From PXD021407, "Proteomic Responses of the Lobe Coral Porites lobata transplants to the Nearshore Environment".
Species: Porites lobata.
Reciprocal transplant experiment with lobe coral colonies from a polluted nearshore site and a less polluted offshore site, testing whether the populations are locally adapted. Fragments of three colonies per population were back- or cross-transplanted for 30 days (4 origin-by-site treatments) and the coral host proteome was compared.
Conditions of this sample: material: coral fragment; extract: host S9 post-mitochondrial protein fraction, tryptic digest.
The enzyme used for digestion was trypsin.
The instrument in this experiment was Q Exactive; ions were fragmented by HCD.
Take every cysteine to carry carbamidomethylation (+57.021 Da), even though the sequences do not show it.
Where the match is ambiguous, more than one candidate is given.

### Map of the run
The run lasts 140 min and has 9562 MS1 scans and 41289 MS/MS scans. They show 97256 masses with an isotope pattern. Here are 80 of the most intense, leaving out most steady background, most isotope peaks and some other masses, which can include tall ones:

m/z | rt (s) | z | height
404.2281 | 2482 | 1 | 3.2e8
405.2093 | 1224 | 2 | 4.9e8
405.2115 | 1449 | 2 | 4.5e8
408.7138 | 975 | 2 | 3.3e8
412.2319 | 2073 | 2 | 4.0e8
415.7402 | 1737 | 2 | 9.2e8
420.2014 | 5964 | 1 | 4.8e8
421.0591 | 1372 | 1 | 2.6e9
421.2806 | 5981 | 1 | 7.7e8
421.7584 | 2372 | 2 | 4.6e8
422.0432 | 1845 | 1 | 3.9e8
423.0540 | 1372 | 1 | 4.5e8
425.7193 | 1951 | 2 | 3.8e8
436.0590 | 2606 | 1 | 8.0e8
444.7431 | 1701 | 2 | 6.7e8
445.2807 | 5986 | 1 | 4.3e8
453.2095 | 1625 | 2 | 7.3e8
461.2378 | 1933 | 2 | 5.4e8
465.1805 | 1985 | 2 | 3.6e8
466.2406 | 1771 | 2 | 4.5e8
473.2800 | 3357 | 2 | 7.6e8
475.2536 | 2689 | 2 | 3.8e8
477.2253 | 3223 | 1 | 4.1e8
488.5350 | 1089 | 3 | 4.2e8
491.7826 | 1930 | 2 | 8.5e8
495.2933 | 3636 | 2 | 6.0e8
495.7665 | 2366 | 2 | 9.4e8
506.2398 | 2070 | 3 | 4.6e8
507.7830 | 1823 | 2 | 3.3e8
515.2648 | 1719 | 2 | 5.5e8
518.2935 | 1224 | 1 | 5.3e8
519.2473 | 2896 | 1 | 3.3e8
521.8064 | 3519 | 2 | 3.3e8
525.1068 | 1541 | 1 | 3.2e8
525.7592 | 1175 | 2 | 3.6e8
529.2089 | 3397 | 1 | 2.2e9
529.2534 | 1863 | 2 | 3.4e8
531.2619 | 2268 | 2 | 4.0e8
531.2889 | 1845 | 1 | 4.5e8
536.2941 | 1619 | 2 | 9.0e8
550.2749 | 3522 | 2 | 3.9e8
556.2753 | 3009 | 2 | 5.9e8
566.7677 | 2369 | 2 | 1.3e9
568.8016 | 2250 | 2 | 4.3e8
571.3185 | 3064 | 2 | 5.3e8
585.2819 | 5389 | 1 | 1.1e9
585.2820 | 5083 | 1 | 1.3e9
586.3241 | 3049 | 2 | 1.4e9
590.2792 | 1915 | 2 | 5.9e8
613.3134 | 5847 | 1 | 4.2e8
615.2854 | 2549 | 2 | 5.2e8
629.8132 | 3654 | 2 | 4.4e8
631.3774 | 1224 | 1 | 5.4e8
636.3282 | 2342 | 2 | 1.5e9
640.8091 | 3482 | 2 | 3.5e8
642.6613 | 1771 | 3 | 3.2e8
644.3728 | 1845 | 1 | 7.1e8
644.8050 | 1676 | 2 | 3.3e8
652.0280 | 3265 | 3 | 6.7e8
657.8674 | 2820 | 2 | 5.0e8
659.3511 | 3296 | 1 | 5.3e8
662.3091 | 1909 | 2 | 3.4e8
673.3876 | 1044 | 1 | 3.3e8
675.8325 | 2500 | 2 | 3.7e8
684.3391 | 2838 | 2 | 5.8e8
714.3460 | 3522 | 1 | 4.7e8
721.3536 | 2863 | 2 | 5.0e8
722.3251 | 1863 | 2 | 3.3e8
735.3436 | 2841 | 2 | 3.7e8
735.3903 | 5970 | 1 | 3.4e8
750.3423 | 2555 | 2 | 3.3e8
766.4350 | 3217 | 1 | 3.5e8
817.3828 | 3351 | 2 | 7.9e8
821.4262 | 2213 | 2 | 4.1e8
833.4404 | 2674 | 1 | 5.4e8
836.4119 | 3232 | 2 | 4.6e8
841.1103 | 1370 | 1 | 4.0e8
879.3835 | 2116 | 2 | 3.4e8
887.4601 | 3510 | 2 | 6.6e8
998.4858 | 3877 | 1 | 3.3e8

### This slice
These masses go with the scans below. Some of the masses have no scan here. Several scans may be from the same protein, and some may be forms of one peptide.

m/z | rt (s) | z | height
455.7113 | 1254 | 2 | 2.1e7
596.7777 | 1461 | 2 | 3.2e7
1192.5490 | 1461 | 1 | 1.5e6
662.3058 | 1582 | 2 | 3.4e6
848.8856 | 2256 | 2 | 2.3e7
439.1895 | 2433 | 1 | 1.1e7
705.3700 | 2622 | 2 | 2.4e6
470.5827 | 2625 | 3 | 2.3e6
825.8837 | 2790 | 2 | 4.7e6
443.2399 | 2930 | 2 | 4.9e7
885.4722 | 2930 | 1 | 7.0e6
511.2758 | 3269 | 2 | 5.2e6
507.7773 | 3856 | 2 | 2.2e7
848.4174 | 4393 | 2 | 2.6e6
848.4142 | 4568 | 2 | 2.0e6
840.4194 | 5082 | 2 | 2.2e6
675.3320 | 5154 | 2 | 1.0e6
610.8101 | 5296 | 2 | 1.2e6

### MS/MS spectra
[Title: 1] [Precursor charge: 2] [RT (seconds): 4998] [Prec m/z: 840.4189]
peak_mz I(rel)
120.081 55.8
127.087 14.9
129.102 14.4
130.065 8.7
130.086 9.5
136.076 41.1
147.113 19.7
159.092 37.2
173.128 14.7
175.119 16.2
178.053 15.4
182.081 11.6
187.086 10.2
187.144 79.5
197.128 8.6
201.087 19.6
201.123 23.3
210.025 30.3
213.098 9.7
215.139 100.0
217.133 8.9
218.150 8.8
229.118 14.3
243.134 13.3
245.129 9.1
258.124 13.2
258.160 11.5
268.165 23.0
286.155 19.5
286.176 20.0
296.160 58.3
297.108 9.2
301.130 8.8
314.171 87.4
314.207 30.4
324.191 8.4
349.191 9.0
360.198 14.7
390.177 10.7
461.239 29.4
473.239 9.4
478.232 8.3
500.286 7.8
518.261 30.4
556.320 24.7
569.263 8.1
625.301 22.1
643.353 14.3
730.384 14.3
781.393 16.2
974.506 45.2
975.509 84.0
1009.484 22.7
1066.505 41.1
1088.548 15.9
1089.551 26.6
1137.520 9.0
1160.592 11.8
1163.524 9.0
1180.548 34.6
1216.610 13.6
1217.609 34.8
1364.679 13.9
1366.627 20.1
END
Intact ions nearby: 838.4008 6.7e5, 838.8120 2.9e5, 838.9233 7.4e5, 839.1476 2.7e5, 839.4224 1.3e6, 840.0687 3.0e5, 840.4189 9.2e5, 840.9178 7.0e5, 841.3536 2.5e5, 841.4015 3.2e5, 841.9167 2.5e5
Ranked matches:
* TIVWNGPMGVFEMAK [99%]
Source protein: Phosphoglycerate kinase (PLOB_00032916, A0ABN8NYX7)
Peak labels:
* 215.139 = b_2
* 187.144 = a_2
* 120.081 = Imm-F
* 1066.505 = y_10
* 159.092 = Imm-W
* 1180.548 = y_11
* 314.207 = b_3
* 201.123 = y_2-17
* 1009.484 = y_9
* 625.301 = y_5
* 1366.627 = y_12
* 147.113 = y_1
* 781.393 = y_7
* 129.102 = y_1-18
* 130.086 = y_1-17
* 1163.524 = y_11-17
* 349.191 = y_3
* 218.150 = y_2
* 197.128 = b_2-18
* 478.232 = y_4
* 500.286 = b_4

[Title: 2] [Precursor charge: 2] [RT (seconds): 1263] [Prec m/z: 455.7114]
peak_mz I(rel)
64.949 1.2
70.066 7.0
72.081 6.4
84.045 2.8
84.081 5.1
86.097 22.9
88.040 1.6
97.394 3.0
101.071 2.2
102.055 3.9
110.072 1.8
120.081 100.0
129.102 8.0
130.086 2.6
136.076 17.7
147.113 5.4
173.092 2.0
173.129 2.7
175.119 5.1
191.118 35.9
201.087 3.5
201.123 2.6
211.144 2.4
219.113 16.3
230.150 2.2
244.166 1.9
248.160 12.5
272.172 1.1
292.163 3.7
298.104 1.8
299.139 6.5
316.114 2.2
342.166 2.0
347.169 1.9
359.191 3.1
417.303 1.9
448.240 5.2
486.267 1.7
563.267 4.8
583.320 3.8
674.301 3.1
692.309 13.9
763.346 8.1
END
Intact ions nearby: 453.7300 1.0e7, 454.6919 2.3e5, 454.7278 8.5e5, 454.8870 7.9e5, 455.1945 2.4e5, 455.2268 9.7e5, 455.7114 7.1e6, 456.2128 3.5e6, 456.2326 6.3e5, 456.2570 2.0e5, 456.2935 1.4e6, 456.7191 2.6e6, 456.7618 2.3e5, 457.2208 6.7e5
Ranked matches:
* FAEDAETK [99%]
Source protein: Phosphoglycerate kinase (PLOB_00032916, A0ABN8NYX7)
Peak labels:
* 120.081 = Imm-F
* 191.118 = a_2
* 219.113 = b_2
* 692.309 = y_6
* 248.160 = y_2
* 763.346 = y_7
* 129.102 = y_1-18
* 147.113 = y_1
* 448.240 = y_4
* 84.081 = Imm-K-17
* 563.267 = y_5
* 102.055 = Imm-E
* 201.087 = internal AE
* 359.191 = y_3-18
* 674.301 = y_6-18
* 84.045 = Imm-E-18
* 130.086 = y_1-17
* 230.150 = y_2-18
* 316.114 = internal AED
* 173.092 = internal AE-28
* 298.104 = internal AED-18
* 88.040 = Imm-D

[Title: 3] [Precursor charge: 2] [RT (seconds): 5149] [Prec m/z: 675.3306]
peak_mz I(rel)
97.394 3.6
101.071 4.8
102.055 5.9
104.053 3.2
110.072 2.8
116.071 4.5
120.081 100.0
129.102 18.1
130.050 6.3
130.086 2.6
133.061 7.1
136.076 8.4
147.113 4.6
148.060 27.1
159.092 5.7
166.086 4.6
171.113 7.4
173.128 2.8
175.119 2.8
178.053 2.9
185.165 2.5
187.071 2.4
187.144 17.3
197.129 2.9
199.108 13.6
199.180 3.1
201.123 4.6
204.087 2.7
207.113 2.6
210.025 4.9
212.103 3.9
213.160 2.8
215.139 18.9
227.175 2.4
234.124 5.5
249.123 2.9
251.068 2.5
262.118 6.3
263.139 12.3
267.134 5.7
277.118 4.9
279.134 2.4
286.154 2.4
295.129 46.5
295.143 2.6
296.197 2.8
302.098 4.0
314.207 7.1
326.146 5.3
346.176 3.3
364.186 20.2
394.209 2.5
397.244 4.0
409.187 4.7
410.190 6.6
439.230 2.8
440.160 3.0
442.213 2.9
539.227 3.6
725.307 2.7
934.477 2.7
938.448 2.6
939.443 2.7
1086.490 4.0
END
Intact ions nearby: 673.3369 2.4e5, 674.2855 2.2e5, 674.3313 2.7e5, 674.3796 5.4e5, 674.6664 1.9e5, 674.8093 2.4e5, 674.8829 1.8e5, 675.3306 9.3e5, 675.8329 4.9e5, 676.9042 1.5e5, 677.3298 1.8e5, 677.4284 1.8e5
Relative to scan 1, this peptide measures about 330.18 Da lighter. Shared peaks include that scan's b_2 and b_3. Moved by the same mass: scan 1's y_4 to 148.060 (y_1 here), y_5 to 295.129 (y_2 here).
Ranked matches:
* TIVWNGPMGVFE [60%]
Source protein: Phosphoglycerate kinase (PLOB_00032916, A0ABN8NYX7), if the peptide is right
Peak labels:
* 120.081 = Imm-F
* 295.129 = y_2
* 148.060 = y_1
* 215.139 = b_2
* 187.144 = a_2
* 314.207 = b_3
* 130.050 = y_1-18
* 102.055 = Imm-E
* 159.092 = Imm-W
* 277.118 = y_2-18
* 104.053 = Imm-M
* 197.129 = b_2-18
* 213.160 = internal IV
* 296.197 = b_3-18
* 939.443 = b_9-17
* 938.448 = b_9-18
* 185.165 = internal IV-28
* 286.154 = internal VW

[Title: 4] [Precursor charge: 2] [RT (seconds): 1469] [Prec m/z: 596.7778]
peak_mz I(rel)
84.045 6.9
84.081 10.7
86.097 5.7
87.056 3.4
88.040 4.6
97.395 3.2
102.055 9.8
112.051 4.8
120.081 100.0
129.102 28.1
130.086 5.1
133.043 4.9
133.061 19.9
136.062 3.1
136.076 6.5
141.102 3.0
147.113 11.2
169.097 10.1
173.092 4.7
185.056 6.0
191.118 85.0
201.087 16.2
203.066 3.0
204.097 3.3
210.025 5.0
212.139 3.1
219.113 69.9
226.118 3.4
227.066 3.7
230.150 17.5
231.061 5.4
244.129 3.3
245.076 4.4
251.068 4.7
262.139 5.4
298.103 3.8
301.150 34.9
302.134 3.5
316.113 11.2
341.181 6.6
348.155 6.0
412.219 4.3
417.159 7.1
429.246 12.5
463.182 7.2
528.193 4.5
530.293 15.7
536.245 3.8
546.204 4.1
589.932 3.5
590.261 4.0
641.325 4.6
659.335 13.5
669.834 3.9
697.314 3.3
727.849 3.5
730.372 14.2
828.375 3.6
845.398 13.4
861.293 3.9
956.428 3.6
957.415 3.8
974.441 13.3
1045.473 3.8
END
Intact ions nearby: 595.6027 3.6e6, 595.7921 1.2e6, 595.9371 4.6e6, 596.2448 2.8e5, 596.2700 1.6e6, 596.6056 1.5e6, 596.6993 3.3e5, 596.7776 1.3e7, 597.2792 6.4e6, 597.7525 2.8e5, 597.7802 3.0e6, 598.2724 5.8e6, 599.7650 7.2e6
Compared with scan 2, the neutral mass is about 282.13 Da heavier. The peaks in common include that scan's b_2. Moved by the same mass: that scan's y_1 to 429.246 (y_4 here), y_2 to 530.293 (y_5 here), y_4 to 730.372 (y_7 here), y_5 to 845.398 (y_8 here), y_6 to 974.441 (y_9 here).
Ranked matches:
* FAEDAETKPAN [99%]
Source protein: Phosphoglycerate kinase (PLOB_00032916, A0ABN8NYX7)
Peak labels:
* 120.081 = Imm-F
* 191.118 = a_2
* 219.113 = b_2
* 301.150 = y_3
* 133.061 = y_1
* 230.150 = internal TK
* 201.087 = internal AE
* 530.293 = y_5
* 730.372 = y_7
* 659.335 = y_6
* 845.398 = y_8
* 974.441 = y_9
* 429.246 = y_4
* 316.113 = internal AED
* 84.081 = Imm-K-17
* 169.097 = internal PA
* 102.055 = Imm-E
* 463.182 = b_4
* 417.159 = internal DAET
* 84.045 = Imm-E-18
* 348.155 = b_3
* 173.092 = internal AE-28
* 641.325 = y_6-18
* 88.040 = Imm-D
* 245.076 = internal ED
* 412.219 = y_4-17
* 1045.473 = y_10
* 957.415 = y_9-17
* 298.103 = internal AED-18
* 227.066 = internal ED-18
* 828.375 = y_8-17
* 956.428 = y_9-18
* 302.134 = internal AET
* 87.056 = Imm-N
* 204.097 = y_2
* 212.139 = internal TK-18
* 141.102 = internal PA-28

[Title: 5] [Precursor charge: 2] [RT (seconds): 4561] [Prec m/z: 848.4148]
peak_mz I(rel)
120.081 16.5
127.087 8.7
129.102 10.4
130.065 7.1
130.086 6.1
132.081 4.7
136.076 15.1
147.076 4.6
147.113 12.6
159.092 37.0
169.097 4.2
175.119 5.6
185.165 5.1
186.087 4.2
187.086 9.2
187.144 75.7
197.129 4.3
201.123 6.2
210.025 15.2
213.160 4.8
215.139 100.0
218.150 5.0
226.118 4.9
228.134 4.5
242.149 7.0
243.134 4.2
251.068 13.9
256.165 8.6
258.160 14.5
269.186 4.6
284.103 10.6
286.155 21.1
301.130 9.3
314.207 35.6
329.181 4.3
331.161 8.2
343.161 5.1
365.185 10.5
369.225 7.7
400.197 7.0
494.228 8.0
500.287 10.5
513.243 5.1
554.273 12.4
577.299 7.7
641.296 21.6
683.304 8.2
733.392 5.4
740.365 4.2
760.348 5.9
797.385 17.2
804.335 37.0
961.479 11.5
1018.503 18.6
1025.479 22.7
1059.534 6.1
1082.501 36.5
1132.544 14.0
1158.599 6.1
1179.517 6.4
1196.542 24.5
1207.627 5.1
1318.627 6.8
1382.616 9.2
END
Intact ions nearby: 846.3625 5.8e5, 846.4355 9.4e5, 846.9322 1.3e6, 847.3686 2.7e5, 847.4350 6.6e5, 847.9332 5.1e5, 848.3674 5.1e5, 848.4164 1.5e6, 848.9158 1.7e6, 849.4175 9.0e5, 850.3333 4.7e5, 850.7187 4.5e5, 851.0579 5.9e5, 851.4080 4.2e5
Against scan 1, the neutral mass is about 15.99 Da heavier. Shared peaks include scan 1's b_2, b_3, b_4, y_1 and y_2. Moved by the same mass: that scan's y_3 to 365.185, y_4 to 494.228, y_5 to 641.296, y_7 to 797.385, y_9 to 1025.479.
Ranked matches:
* TIVWNGPMGVFEM(ox)AK [99%]
Source protein: Phosphoglycerate kinase (PLOB_00032916, A0ABN8NYX7)
Peak labels:
* 215.139 = b_2
* 187.144 = a_2
* 159.092 = Imm-W
* 1082.501 = y_10
* 314.207 = b_3
* 1196.542 = y_11
* 1025.479 = y_9
* 641.296 = y_5
* 286.155 = internal VW
* 1018.503 = y_10-64
* 797.385 = y_7
* 120.081 = Imm-F
* 258.160 = internal VW-28
* 1132.544 = y_11-64
* 147.113 = y_1
* 961.479 = y_9-64
* 365.185 = y_3
* 500.287 = b_4
* 129.102 = y_1-18
* 301.130 = internal WN
* 1382.616 = y_12
* 683.304 = y_12-17^2
* 494.228 = y_4
* 577.299 = y_5-64
* 400.197 = internal VWN
* 1318.627 = y_12-64
* 1179.517 = y_11-17
* 201.123 = y_2-17
* 130.086 = y_1-17
* 733.392 = y_7-64
* 513.243 = y_9^2
* 185.165 = internal IV-28
* 218.150 = y_2
* 213.160 = internal IV
* 197.129 = b_2-18
* 740.365 = y_6

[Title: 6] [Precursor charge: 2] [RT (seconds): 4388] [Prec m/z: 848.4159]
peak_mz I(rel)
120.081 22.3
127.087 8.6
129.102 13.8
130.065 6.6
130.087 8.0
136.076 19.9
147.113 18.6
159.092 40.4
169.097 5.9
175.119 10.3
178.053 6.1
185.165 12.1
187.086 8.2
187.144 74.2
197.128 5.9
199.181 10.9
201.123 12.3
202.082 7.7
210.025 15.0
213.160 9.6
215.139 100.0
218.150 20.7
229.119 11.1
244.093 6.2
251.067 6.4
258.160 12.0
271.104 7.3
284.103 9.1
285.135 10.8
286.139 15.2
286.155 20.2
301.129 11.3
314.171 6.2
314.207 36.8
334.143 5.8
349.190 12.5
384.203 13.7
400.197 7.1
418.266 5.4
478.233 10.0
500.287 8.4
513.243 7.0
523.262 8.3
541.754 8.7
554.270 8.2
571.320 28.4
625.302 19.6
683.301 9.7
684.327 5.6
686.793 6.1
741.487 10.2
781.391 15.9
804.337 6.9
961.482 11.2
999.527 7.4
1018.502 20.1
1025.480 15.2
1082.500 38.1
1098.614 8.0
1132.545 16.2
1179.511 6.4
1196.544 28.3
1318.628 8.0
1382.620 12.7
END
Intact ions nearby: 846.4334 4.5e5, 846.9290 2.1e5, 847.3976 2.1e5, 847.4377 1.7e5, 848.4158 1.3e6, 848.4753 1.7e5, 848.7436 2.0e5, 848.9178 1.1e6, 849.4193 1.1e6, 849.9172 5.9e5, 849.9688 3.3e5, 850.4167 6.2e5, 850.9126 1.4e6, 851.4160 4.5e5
Same precursor as scan 5, but 3 min earlier. A modification may sit on another residue here, which would move the fragments between the two sites. Recurring here: that scan's b_4, y_1, y_2, y_9, y_9^2, y_10, y_11 and y_12.
Ranked matches:
* TIVWNGPM(ox)GVFEMAK [99%]
Source protein: Phosphoglycerate kinase (PLOB_00032916, A0ABN8NYX7)
Peak labels:
* 215.139 = b_2
* 187.144 = a_2
* 159.092 = Imm-W
* 1082.500 = y_10
* 314.207 = b_3
* 1196.544 = y_11
* 120.081 = Imm-F
* 218.150 = y_2
* 286.155 = internal VW
* 1018.502 = y_10-64
* 625.302 = y_5
* 147.113 = y_1
* 1132.545 = y_11-64
* 781.391 = y_7
* 1025.480 = y_9
* 129.102 = y_1-18
* 1382.620 = y_12
* 349.190 = y_3
* 201.123 = y_2-17
* 185.165 = internal IV-28
* 258.160 = internal VW-28
* 301.129 = internal WN
* 961.482 = y_9-64
* 478.233 = y_4
* 683.301 = y_12-17^2
* 213.160 = internal IV
* 541.754 = y_10^2
* 500.287 = b_4
* 1318.628 = y_12-64
* 130.087 = y_1-17
* 400.197 = internal VWN
* 513.243 = y_9^2
* 1179.511 = y_11-17
* 197.128 = b_2-18

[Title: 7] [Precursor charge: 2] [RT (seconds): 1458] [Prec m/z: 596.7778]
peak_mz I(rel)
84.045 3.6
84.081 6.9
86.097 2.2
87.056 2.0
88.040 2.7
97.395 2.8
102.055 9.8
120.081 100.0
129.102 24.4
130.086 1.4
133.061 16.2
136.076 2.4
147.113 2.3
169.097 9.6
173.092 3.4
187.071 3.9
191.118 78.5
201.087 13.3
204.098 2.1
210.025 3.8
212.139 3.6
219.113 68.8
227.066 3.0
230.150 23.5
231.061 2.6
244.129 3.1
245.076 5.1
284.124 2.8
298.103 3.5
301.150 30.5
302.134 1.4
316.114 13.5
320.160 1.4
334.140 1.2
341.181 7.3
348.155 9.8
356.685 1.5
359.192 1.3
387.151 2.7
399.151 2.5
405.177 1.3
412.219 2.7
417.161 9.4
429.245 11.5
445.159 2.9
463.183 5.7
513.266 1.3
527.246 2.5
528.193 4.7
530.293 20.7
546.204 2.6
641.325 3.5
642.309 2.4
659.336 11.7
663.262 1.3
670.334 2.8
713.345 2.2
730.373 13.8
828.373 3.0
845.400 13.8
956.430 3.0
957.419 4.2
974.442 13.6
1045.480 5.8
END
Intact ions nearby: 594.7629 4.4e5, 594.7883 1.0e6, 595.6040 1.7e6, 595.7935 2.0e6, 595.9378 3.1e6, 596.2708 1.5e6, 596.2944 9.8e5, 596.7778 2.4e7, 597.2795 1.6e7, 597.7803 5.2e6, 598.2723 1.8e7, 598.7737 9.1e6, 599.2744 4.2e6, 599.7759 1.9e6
Same precursor as scan 4 and at about the same time. The peaks in common include that scan's y_3, y_4, y_5, y_6, y_7, y_8, y_9 and y_10.
Ranked matches:
* FAEDAETKPAN [99%]
Source protein: Phosphoglycerate kinase (PLOB_00032916, A0ABN8NYX7)
Peak labels:
* 120.081 = Imm-F
* 191.118 = a_2
* 219.113 = b_2
* 301.150 = y_3
* 230.150 = internal TK
* 530.293 = y_5
* 133.061 = y_1
* 730.373 = y_7
* 845.400 = y_8
* 974.442 = y_9
* 316.114 = internal AED
* 201.087 = internal AE
* 659.336 = y_6
* 429.245 = y_4
* 348.155 = b_3
* 102.055 = Imm-E
* 169.097 = internal PA
* 417.161 = internal DAET
* 341.181 = internal ETK-18
* 84.081 = Imm-K-17
* 1045.480 = y_10
* 463.183 = b_4
* 245.076 = internal ED
* 957.419 = y_9-17
* 187.071 = y_2-17
* 212.139 = internal TK-18
* 84.045 = Imm-E-18
* 298.103 = internal AED-18
* 641.325 = y_6-18
* 173.092 = internal AE-28
* 227.066 = internal ED-18
* 828.373 = y_8-17
* 956.430 = y_9-18
* 445.159 = internal EDAE
* 284.124 = y_3-17
* 412.219 = y_4-17
* 387.151 = internal AEDA
* 88.040 = Imm-D
* 642.309 = y_6-17
* 713.345 = y_7-17
* 204.098 = y_2
* 87.056 = Imm-N
* 356.685 = y_7-18^2
* 320.160 = a_3
* 302.134 = internal AET
* 513.266 = y_5-17
* 663.262 = b_6
* 359.192 = internal ETK

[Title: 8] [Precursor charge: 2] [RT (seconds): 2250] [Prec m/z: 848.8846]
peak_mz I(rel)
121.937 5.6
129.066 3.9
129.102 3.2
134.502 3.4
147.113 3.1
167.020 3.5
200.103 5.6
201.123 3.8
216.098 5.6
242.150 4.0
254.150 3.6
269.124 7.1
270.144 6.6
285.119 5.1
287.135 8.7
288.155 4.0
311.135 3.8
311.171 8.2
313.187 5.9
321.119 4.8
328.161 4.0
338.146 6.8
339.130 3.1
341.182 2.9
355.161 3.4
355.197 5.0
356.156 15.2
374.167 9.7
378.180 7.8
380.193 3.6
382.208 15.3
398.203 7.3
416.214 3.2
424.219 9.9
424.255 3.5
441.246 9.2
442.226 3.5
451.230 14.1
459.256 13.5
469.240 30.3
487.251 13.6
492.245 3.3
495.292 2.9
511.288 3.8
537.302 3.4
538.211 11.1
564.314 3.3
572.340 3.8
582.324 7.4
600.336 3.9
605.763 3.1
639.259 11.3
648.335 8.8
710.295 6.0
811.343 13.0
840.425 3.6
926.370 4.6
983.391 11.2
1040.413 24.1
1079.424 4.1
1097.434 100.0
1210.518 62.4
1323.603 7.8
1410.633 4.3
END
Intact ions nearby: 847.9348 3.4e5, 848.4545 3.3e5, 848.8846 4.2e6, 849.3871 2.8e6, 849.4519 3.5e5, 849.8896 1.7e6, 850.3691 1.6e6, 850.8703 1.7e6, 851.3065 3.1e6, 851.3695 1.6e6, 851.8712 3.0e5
Ranked matches:
* AGASSIIGGGDTATCCAK [99%]
Source protein: Phosphoglycerate kinase (PLOB_00032916, A0ABN8NYX7)
Peak labels:
* 1097.434 = y_11
* 1210.518 = y_12
* 469.240 = b_6-18
* 1040.413 = y_10
* 356.156 = b_5-18
* 487.251 = b_6
* 459.256 = a_6
* 811.343 = y_7
* 639.259 = y_5
* 983.391 = y_9
* 538.211 = y_4
* 374.167 = b_5
* 287.135 = b_4
* 1323.603 = y_13
* 378.180 = y_3
* 582.324 = b_7-18
* 269.124 = b_4-18
* 270.144 = internal SSI-18
* 710.295 = y_6
* 200.103 = b_3
* 216.098 = internal GAS
* 926.370 = y_8
* 1410.633 = y_14
* 1079.424 = y_11-18
* 288.155 = internal SSI
* 129.066 = b_2
* 600.336 = b_7
* 201.123 = y_2-17
* 572.340 = a_7
* 129.102 = y_1-18
* 605.763 = y_12^2
* 147.113 = y_1

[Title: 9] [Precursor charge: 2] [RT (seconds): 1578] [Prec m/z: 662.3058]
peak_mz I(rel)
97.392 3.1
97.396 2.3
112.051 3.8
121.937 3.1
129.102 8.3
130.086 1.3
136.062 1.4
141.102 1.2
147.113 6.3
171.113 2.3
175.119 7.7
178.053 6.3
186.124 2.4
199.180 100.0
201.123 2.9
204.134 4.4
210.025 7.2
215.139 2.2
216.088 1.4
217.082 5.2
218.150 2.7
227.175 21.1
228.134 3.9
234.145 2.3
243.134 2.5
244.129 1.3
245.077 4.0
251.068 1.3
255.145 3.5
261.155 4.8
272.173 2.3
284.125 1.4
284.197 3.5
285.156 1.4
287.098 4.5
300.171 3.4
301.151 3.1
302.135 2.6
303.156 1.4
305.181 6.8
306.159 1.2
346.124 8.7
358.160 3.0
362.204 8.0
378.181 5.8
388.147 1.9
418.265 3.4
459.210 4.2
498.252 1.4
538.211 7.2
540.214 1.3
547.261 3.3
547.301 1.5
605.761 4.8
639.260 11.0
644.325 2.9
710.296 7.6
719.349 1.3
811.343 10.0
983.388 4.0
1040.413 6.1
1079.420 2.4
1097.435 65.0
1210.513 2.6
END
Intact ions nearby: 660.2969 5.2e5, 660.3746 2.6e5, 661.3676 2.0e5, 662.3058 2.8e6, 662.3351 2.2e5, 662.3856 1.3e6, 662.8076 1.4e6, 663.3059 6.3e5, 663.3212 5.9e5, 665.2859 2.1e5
Against scan 8, this peptide measures about 373.16 Da lighter. The peaks in common include scan 8's y_5, y_6, y_7, y_9, y_10, y_11, y_12 and y_12^2. Moved by the same mass: that scan's b_7 to 227.175 (b_2 here).
Ranked matches:
* IIGGGDTATCCAK [99%]
Source protein: Phosphoglycerate kinase (PLOB_00032916, A0ABN8NYX7)
Peak labels:
* 199.180 = a_2
* 1097.435 = y_11
* 227.175 = b_2
* 639.260 = y_5
* 811.343 = y_7
* 129.102 = y_1-18
* 710.296 = y_6
* 538.211 = y_4
* 147.113 = y_1
* 1040.413 = y_10
* 378.181 = y_3
* 217.082 = internal DT
* 605.761 = y_12^2
* 287.098 = internal GGGD
* 983.388 = y_9
* 228.134 = internal IGG
* 284.197 = b_3
* 201.123 = y_2-17
* 218.150 = y_2
* 1210.513 = y_12
* 1079.420 = y_11-18
* 171.113 = internal IG
* 285.156 = internal IGGG
* 540.214 = y_11-18^2
* 130.086 = y_1-17

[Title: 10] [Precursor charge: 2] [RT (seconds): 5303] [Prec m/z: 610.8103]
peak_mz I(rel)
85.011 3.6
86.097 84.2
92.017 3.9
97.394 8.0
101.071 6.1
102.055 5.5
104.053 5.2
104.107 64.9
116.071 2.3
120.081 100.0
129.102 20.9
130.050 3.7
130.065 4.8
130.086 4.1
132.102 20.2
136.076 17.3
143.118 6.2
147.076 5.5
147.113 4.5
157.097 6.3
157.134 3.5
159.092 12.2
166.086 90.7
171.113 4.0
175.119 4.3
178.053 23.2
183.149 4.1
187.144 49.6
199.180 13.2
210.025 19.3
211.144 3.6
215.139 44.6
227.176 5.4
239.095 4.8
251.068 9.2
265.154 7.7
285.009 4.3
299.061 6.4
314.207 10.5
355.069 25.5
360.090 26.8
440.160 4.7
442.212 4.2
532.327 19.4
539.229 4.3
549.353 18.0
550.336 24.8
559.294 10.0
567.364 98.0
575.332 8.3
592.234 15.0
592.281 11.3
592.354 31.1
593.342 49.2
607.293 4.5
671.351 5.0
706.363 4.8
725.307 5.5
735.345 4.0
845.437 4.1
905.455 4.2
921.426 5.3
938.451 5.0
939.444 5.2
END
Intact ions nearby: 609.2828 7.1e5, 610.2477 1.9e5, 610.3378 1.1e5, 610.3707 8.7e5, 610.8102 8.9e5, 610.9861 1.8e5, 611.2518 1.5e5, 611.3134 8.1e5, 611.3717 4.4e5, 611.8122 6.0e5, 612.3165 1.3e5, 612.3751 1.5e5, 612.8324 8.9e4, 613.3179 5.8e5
Compared with scan 1, this peptide measures about 459.22 Da lighter. Recurring here: that scan's b_2 and b_3. Shifted by that mass: scan 1's y_5 to 166.086 (y_1 here), y_10 to 607.293 (y_6 here).
Ranked matches:
* TIVWNGPMGVF [99%]
Source protein: Phosphoglycerate kinase (PLOB_00032916, A0ABN8NYX7)
Peak labels:
* 120.081 = Imm-F
* 166.086 = y_1
* 86.097 = Imm-L/I
* 187.144 = a_2
* 215.139 = b_2
* 159.092 = Imm-W
* 314.207 = b_3
* 265.154 = y_2
* 104.053 = Imm-M
* 939.444 = b_9-17
* 938.451 = b_9-18
* 671.351 = b_6
* 607.293 = y_6

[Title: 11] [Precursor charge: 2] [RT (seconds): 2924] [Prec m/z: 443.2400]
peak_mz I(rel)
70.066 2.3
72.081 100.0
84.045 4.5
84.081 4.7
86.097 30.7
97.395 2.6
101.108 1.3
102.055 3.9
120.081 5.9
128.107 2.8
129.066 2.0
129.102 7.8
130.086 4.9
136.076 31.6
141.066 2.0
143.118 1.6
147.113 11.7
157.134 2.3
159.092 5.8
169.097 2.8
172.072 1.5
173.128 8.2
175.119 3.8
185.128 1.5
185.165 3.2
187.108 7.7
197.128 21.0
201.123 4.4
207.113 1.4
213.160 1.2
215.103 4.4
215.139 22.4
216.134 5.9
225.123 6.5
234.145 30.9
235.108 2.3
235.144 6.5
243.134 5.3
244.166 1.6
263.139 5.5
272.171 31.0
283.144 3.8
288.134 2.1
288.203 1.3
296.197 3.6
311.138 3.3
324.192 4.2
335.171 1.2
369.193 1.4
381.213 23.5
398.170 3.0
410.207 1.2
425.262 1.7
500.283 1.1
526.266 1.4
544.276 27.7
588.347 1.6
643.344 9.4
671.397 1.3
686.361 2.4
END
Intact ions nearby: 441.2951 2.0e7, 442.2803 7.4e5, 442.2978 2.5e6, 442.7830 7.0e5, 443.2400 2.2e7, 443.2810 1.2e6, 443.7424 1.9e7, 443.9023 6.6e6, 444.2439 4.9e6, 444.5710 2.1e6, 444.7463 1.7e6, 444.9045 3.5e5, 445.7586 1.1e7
Ranked matches:
* ELVYFSK [90%]
Source protein: Phosphoglycerate kinase (PLOB_00032916, A0ABN8NYX7)
Peak labels:
* 72.081 = Imm-V
* 136.076 = Imm-Y
* 234.145 = y_2
* 86.097 = Imm-L/I
* 544.276 = y_4
* 381.213 = y_3
* 215.139 = a_2
* 147.113 = y_1
* 643.344 = y_5
* 129.102 = y_1-18
* 225.123 = b_2-18
* 235.144 = internal VY-28
* 120.081 = Imm-F
* 216.134 = y_2-18
* 263.139 = internal VY
* 243.134 = b_2
* 130.086 = y_1-17
* 84.081 = Imm-K-17
* 84.045 = Imm-E-18
* 324.192 = b_3-18
* 102.055 = a_1
* 283.144 = internal YF-28
* 311.138 = internal YF
* 185.165 = internal LV-28
* 398.170 = internal YFS
* 235.108 = internal FS
* 207.113 = internal FS-28
* 526.266 = y_4-18
* 101.108 = Imm-K
* 213.160 = internal LV
* 410.207 = internal VYF

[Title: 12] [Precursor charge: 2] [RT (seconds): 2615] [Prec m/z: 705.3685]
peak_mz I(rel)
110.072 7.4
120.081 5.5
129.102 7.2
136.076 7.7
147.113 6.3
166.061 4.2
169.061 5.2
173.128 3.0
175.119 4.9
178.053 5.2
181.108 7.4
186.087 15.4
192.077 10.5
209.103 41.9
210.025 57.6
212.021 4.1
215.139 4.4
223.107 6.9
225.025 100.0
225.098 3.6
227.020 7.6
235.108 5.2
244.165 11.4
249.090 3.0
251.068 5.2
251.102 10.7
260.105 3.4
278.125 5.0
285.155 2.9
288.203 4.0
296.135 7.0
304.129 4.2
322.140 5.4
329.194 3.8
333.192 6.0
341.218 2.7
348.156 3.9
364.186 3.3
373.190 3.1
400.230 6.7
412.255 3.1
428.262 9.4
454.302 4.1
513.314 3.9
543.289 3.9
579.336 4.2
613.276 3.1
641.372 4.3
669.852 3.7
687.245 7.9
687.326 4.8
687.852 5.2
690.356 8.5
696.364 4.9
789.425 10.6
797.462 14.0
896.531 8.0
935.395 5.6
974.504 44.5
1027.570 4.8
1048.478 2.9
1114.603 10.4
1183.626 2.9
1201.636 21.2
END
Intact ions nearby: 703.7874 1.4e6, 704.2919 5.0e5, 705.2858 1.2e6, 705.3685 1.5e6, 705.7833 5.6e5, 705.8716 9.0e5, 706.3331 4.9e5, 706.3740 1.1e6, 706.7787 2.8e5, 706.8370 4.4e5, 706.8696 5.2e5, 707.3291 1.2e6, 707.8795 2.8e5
Ranked matches:
* AHSSMVGVQLPQR [99%]
Source protein: Phosphoglycerate kinase (PLOB_00032916, A0ABN8NYX7)
Peak labels:
* 209.103 = b_2
* 1201.636 = y_11
* 797.462 = y_7
* 1114.603 = y_10
* 896.531 = y_8
* 181.108 = a_2
* 110.072 = Imm-H
* 296.135 = b_3
* 400.230 = y_3
* 278.125 = b_3-18
* 175.119 = y_1
* 696.364 = prec-18^2
* 1027.570 = y_9
* 641.372 = y_5
* 513.314 = y_4
* 669.852 = y_12^2
* 613.276 = b_6
* 285.155 = internal GVQ
* 1183.626 = y_11-18
* 341.218 = internal VQL

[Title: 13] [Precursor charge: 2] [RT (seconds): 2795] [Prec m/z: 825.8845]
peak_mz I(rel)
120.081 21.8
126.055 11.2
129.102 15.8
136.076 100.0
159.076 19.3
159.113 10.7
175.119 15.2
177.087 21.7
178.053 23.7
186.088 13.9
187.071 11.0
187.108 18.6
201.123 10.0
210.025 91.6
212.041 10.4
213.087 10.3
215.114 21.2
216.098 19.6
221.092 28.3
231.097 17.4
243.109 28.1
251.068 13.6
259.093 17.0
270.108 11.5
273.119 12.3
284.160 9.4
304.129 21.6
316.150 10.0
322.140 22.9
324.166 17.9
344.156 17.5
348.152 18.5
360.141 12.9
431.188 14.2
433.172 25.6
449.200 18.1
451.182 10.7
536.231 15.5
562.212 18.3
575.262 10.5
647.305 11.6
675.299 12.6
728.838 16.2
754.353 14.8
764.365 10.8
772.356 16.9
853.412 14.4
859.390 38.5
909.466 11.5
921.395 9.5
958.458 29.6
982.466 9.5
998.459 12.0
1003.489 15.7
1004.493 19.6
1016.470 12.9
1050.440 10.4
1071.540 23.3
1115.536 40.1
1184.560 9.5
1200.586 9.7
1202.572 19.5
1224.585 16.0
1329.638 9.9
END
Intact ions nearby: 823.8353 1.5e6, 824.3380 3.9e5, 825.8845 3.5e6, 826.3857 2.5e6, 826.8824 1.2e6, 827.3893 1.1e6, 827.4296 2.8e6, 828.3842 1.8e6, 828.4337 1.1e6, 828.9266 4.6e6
Ranked matches:
* YGTEELVSHVSTGGGAS [99%]
Source protein: Phosphoglycerate kinase (PLOB_00032916, A0ABN8NYX7)
Peak labels:
* 136.076 = Imm-Y
* 1115.536 = b_10
* 859.390 = y_10
* 958.458 = y_11
* 221.092 = b_2
* 243.109 = internal GGGA
* 433.172 = b_4-18
* 1071.540 = y_12
* 322.140 = b_3
* 177.087 = y_2
* 304.129 = b_3-18
* 216.098 = y_3-18
* 1202.572 = b_11
* 159.076 = y_2-18
* 187.108 = internal VS
* 348.152 = y_5
* 562.212 = b_5-18
* 449.200 = y_6
* 324.166 = internal VSH
* 231.097 = internal TE
* 259.093 = internal EE
* 772.356 = y_9
* 728.838 = b_15-18^2
* 536.231 = y_7
* 754.353 = y_9-18
* 431.188 = y_6-18
* 186.088 = internal GGA
* 1016.470 = b_9
* 360.141 = internal TEE
* 675.299 = b_6-18
* 273.119 = y_4-18
* 998.459 = b_9-18
* 764.365 = b_16-18^2
* 451.182 = b_4
* 159.113 = internal VS-28
* 213.087 = internal TE-18
* 1329.638 = y_14
* 1200.586 = y_13
* 1184.560 = b_11-18

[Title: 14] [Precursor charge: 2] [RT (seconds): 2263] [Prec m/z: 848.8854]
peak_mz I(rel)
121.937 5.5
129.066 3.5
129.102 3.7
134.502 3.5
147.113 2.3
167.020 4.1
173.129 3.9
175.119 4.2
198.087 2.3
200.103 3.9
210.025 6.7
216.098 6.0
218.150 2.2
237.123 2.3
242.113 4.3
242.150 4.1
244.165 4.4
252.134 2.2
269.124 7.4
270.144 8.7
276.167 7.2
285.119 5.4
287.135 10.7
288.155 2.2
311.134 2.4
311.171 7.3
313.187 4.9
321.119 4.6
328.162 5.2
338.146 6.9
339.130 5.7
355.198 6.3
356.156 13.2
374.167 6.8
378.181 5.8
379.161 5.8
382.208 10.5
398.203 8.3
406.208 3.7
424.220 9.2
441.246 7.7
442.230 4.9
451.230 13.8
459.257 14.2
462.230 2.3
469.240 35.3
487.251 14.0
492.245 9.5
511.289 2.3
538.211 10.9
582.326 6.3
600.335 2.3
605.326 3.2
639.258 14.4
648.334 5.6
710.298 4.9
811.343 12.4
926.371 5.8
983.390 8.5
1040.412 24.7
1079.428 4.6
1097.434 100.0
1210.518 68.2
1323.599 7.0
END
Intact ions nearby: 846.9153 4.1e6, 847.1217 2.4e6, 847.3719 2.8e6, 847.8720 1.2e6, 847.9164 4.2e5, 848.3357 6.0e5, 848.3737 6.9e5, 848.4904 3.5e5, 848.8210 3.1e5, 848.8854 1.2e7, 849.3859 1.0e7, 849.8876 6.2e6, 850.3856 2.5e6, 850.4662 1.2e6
Same precursor as scan 8 and at about the same time. Recurring here: scan 8's y_6, y_7, y_8, y_9, y_10, y_11, y_12 and y_13.
Ranked matches:
* AGASSIIGGGDTATCCAK [99%]
Source protein: Phosphoglycerate kinase (PLOB_00032916, A0ABN8NYX7)
Peak labels:
* 1097.434 = y_11
* 1210.518 = y_12
* 469.240 = b_6-18
* 1040.412 = y_10
* 639.258 = y_5
* 459.257 = a_6
* 487.251 = b_6
* 356.156 = b_5-18
* 811.343 = y_7
* 538.211 = y_4
* 287.135 = b_4
* 270.144 = internal SSI-18
* 983.390 = y_9
* 269.124 = b_4-18
* 1323.599 = y_13
* 374.167 = b_5
* 582.326 = b_7-18
* 216.098 = internal GAS
* 926.371 = y_8
* 378.181 = y_3
* 710.298 = y_6
* 1079.428 = y_11-18
* 200.103 = b_3
* 129.102 = y_1-18
* 129.066 = b_2
* 600.335 = b_7
* 198.087 = internal GAS-18
* 147.113 = y_1
* 288.155 = internal SSI
* 218.150 = y_2

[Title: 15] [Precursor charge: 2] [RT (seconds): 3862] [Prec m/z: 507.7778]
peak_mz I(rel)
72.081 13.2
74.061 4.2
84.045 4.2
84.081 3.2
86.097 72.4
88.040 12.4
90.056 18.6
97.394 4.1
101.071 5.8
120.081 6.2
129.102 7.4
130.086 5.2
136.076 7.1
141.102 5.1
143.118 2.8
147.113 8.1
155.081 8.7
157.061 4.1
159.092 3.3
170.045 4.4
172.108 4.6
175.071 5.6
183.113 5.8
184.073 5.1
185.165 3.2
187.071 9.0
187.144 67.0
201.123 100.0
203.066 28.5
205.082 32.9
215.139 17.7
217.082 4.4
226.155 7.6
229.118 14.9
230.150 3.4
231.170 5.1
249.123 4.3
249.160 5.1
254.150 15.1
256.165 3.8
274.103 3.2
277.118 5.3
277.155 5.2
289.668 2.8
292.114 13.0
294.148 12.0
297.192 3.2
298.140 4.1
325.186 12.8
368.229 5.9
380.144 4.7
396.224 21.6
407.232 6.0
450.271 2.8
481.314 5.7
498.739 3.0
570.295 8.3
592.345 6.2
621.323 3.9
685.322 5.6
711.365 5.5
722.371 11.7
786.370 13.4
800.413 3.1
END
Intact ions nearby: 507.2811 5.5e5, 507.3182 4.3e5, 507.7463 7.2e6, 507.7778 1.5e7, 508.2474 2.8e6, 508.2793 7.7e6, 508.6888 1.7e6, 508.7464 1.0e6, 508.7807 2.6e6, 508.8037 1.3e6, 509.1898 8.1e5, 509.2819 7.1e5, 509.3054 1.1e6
Ranked matches:
* TLPGVAALSDA [60%]
Source protein: Phosphoglycerate kinase (PLOB_00032916, A0ABN8NYX7), if the peptide is right
Peak labels:
* 86.097 = Imm-L/I
* 187.144 = a_2
* 205.082 = y_2
* 396.224 = internal PGVAA
* 90.056 = y_1
* 215.139 = b_2
* 254.150 = internal PGV
* 72.081 = Imm-V
* 292.114 = y_3
* 325.186 = internal PGVA
* 88.040 = Imm-D
* 187.071 = y_2-18
* 592.345 = b_7-18
* 74.061 = a_1
* 256.165 = internal AAL
* 274.103 = y_3-18
* 800.413 = y_9
* 450.271 = b_5-18

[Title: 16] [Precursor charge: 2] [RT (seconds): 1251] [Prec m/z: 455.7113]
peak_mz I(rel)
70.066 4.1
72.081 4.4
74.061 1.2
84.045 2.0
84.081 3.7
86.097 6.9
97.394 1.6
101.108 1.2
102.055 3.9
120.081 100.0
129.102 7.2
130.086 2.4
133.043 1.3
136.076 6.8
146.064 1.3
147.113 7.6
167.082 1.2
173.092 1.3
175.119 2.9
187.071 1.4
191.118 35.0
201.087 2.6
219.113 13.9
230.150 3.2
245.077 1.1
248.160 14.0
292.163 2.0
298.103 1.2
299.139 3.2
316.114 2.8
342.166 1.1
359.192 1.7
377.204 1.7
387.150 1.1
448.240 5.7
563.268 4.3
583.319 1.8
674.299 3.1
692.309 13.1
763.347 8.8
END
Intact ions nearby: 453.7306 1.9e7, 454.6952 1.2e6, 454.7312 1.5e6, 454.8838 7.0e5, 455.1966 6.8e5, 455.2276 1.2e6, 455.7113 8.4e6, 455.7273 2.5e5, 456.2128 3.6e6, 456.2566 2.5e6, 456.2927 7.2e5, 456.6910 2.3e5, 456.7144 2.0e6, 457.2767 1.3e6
The same precursor as scan 2 and at about the same time. Recurring here: scan 2's b_2, y_1, y_2, y_4, y_5, y_6 and y_7.
Ranked matches:
* FAEDAETK [99%]
Source protein: Phosphoglycerate kinase (PLOB_00032916, A0ABN8NYX7)
Peak labels:
* 120.081 = Imm-F
* 191.118 = a_2
* 248.160 = y_2
* 219.113 = b_2
* 692.309 = y_6
* 763.347 = y_7
* 147.113 = y_1
* 129.102 = y_1-18
* 448.240 = y_4
* 563.268 = y_5
* 102.055 = Imm-E
* 84.081 = Imm-K-17
* 230.150 = y_2-18
* 674.299 = y_6-18
* 316.114 = internal AED
* 201.087 = internal AE
* 130.086 = y_1-17
* 84.045 = Imm-E-18
* 359.192 = y_3-18
* 377.204 = y_3
* 187.071 = internal DA
* 173.092 = internal AE-28
* 101.108 = Imm-K
* 74.061 = Imm-T
* 298.103 = internal AED-18
* 245.077 = internal ED
* 387.150 = internal AEDA

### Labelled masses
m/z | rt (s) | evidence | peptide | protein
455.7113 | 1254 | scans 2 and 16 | FAEDAETK | Phosphoglycerate kinase (A0ABN8NYX7)
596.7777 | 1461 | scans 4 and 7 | FAEDAETKPAN | Phosphoglycerate kinase (A0ABN8NYX7)
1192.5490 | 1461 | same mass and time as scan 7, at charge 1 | FAEDAETKPAN | Phosphoglycerate kinase (A0ABN8NYX7)
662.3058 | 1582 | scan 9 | IIGGGDTATCCAK | Phosphoglycerate kinase (A0ABN8NYX7)
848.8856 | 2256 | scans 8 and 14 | AGASSIIGGGDTATCCAK | Phosphoglycerate kinase (A0ABN8NYX7)
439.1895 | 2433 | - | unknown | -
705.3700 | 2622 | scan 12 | AHSSMVGVQLPQR | Phosphoglycerate kinase (A0ABN8NYX7)
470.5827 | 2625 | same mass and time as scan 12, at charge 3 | AHSSMVGVQLPQR | Phosphoglycerate kinase (A0ABN8NYX7)
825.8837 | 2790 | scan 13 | YGTEELVSHVSTGGGAS | Phosphoglycerate kinase (A0ABN8NYX7)
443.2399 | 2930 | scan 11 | ELVYFSK | Phosphoglycerate kinase (A0ABN8NYX7)
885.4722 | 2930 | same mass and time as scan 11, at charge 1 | ELVYFSK | Phosphoglycerate kinase (A0ABN8NYX7)
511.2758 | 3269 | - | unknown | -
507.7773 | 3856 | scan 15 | TLPGVAALSDA (uncertain) | Phosphoglycerate kinase (A0ABN8NYX7), if the peptide is right
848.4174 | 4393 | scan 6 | TIVWNGPM(ox)GVFEMAK | Phosphoglycerate kinase (A0ABN8NYX7)
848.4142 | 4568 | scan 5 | TIVWNGPMGVFEM(ox)AK | Phosphoglycerate kinase (A0ABN8NYX7)
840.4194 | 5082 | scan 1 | TIVWNGPMGVFEMAK | Phosphoglycerate kinase (A0ABN8NYX7)
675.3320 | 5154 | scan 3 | TIVWNGPMGVFE (uncertain) | Phosphoglycerate kinase (A0ABN8NYX7), if the peptide is right
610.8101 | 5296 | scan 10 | TIVWNGPMGVF | Phosphoglycerate kinase (A0ABN8NYX7)

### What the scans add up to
- Scans 1, 2, 4, 5, 6, 7, 8, 9, 10, 11, 12, 13, 14 and 16: 9 peptides of Phosphoglycerate kinase (PLOB_00032916, A0ABN8NYX7). These scans cover residues 170-182, 191-197, 290-300, 331-345 and 363-397 of its 415 residues. Scans 3 and 15 may belong here too.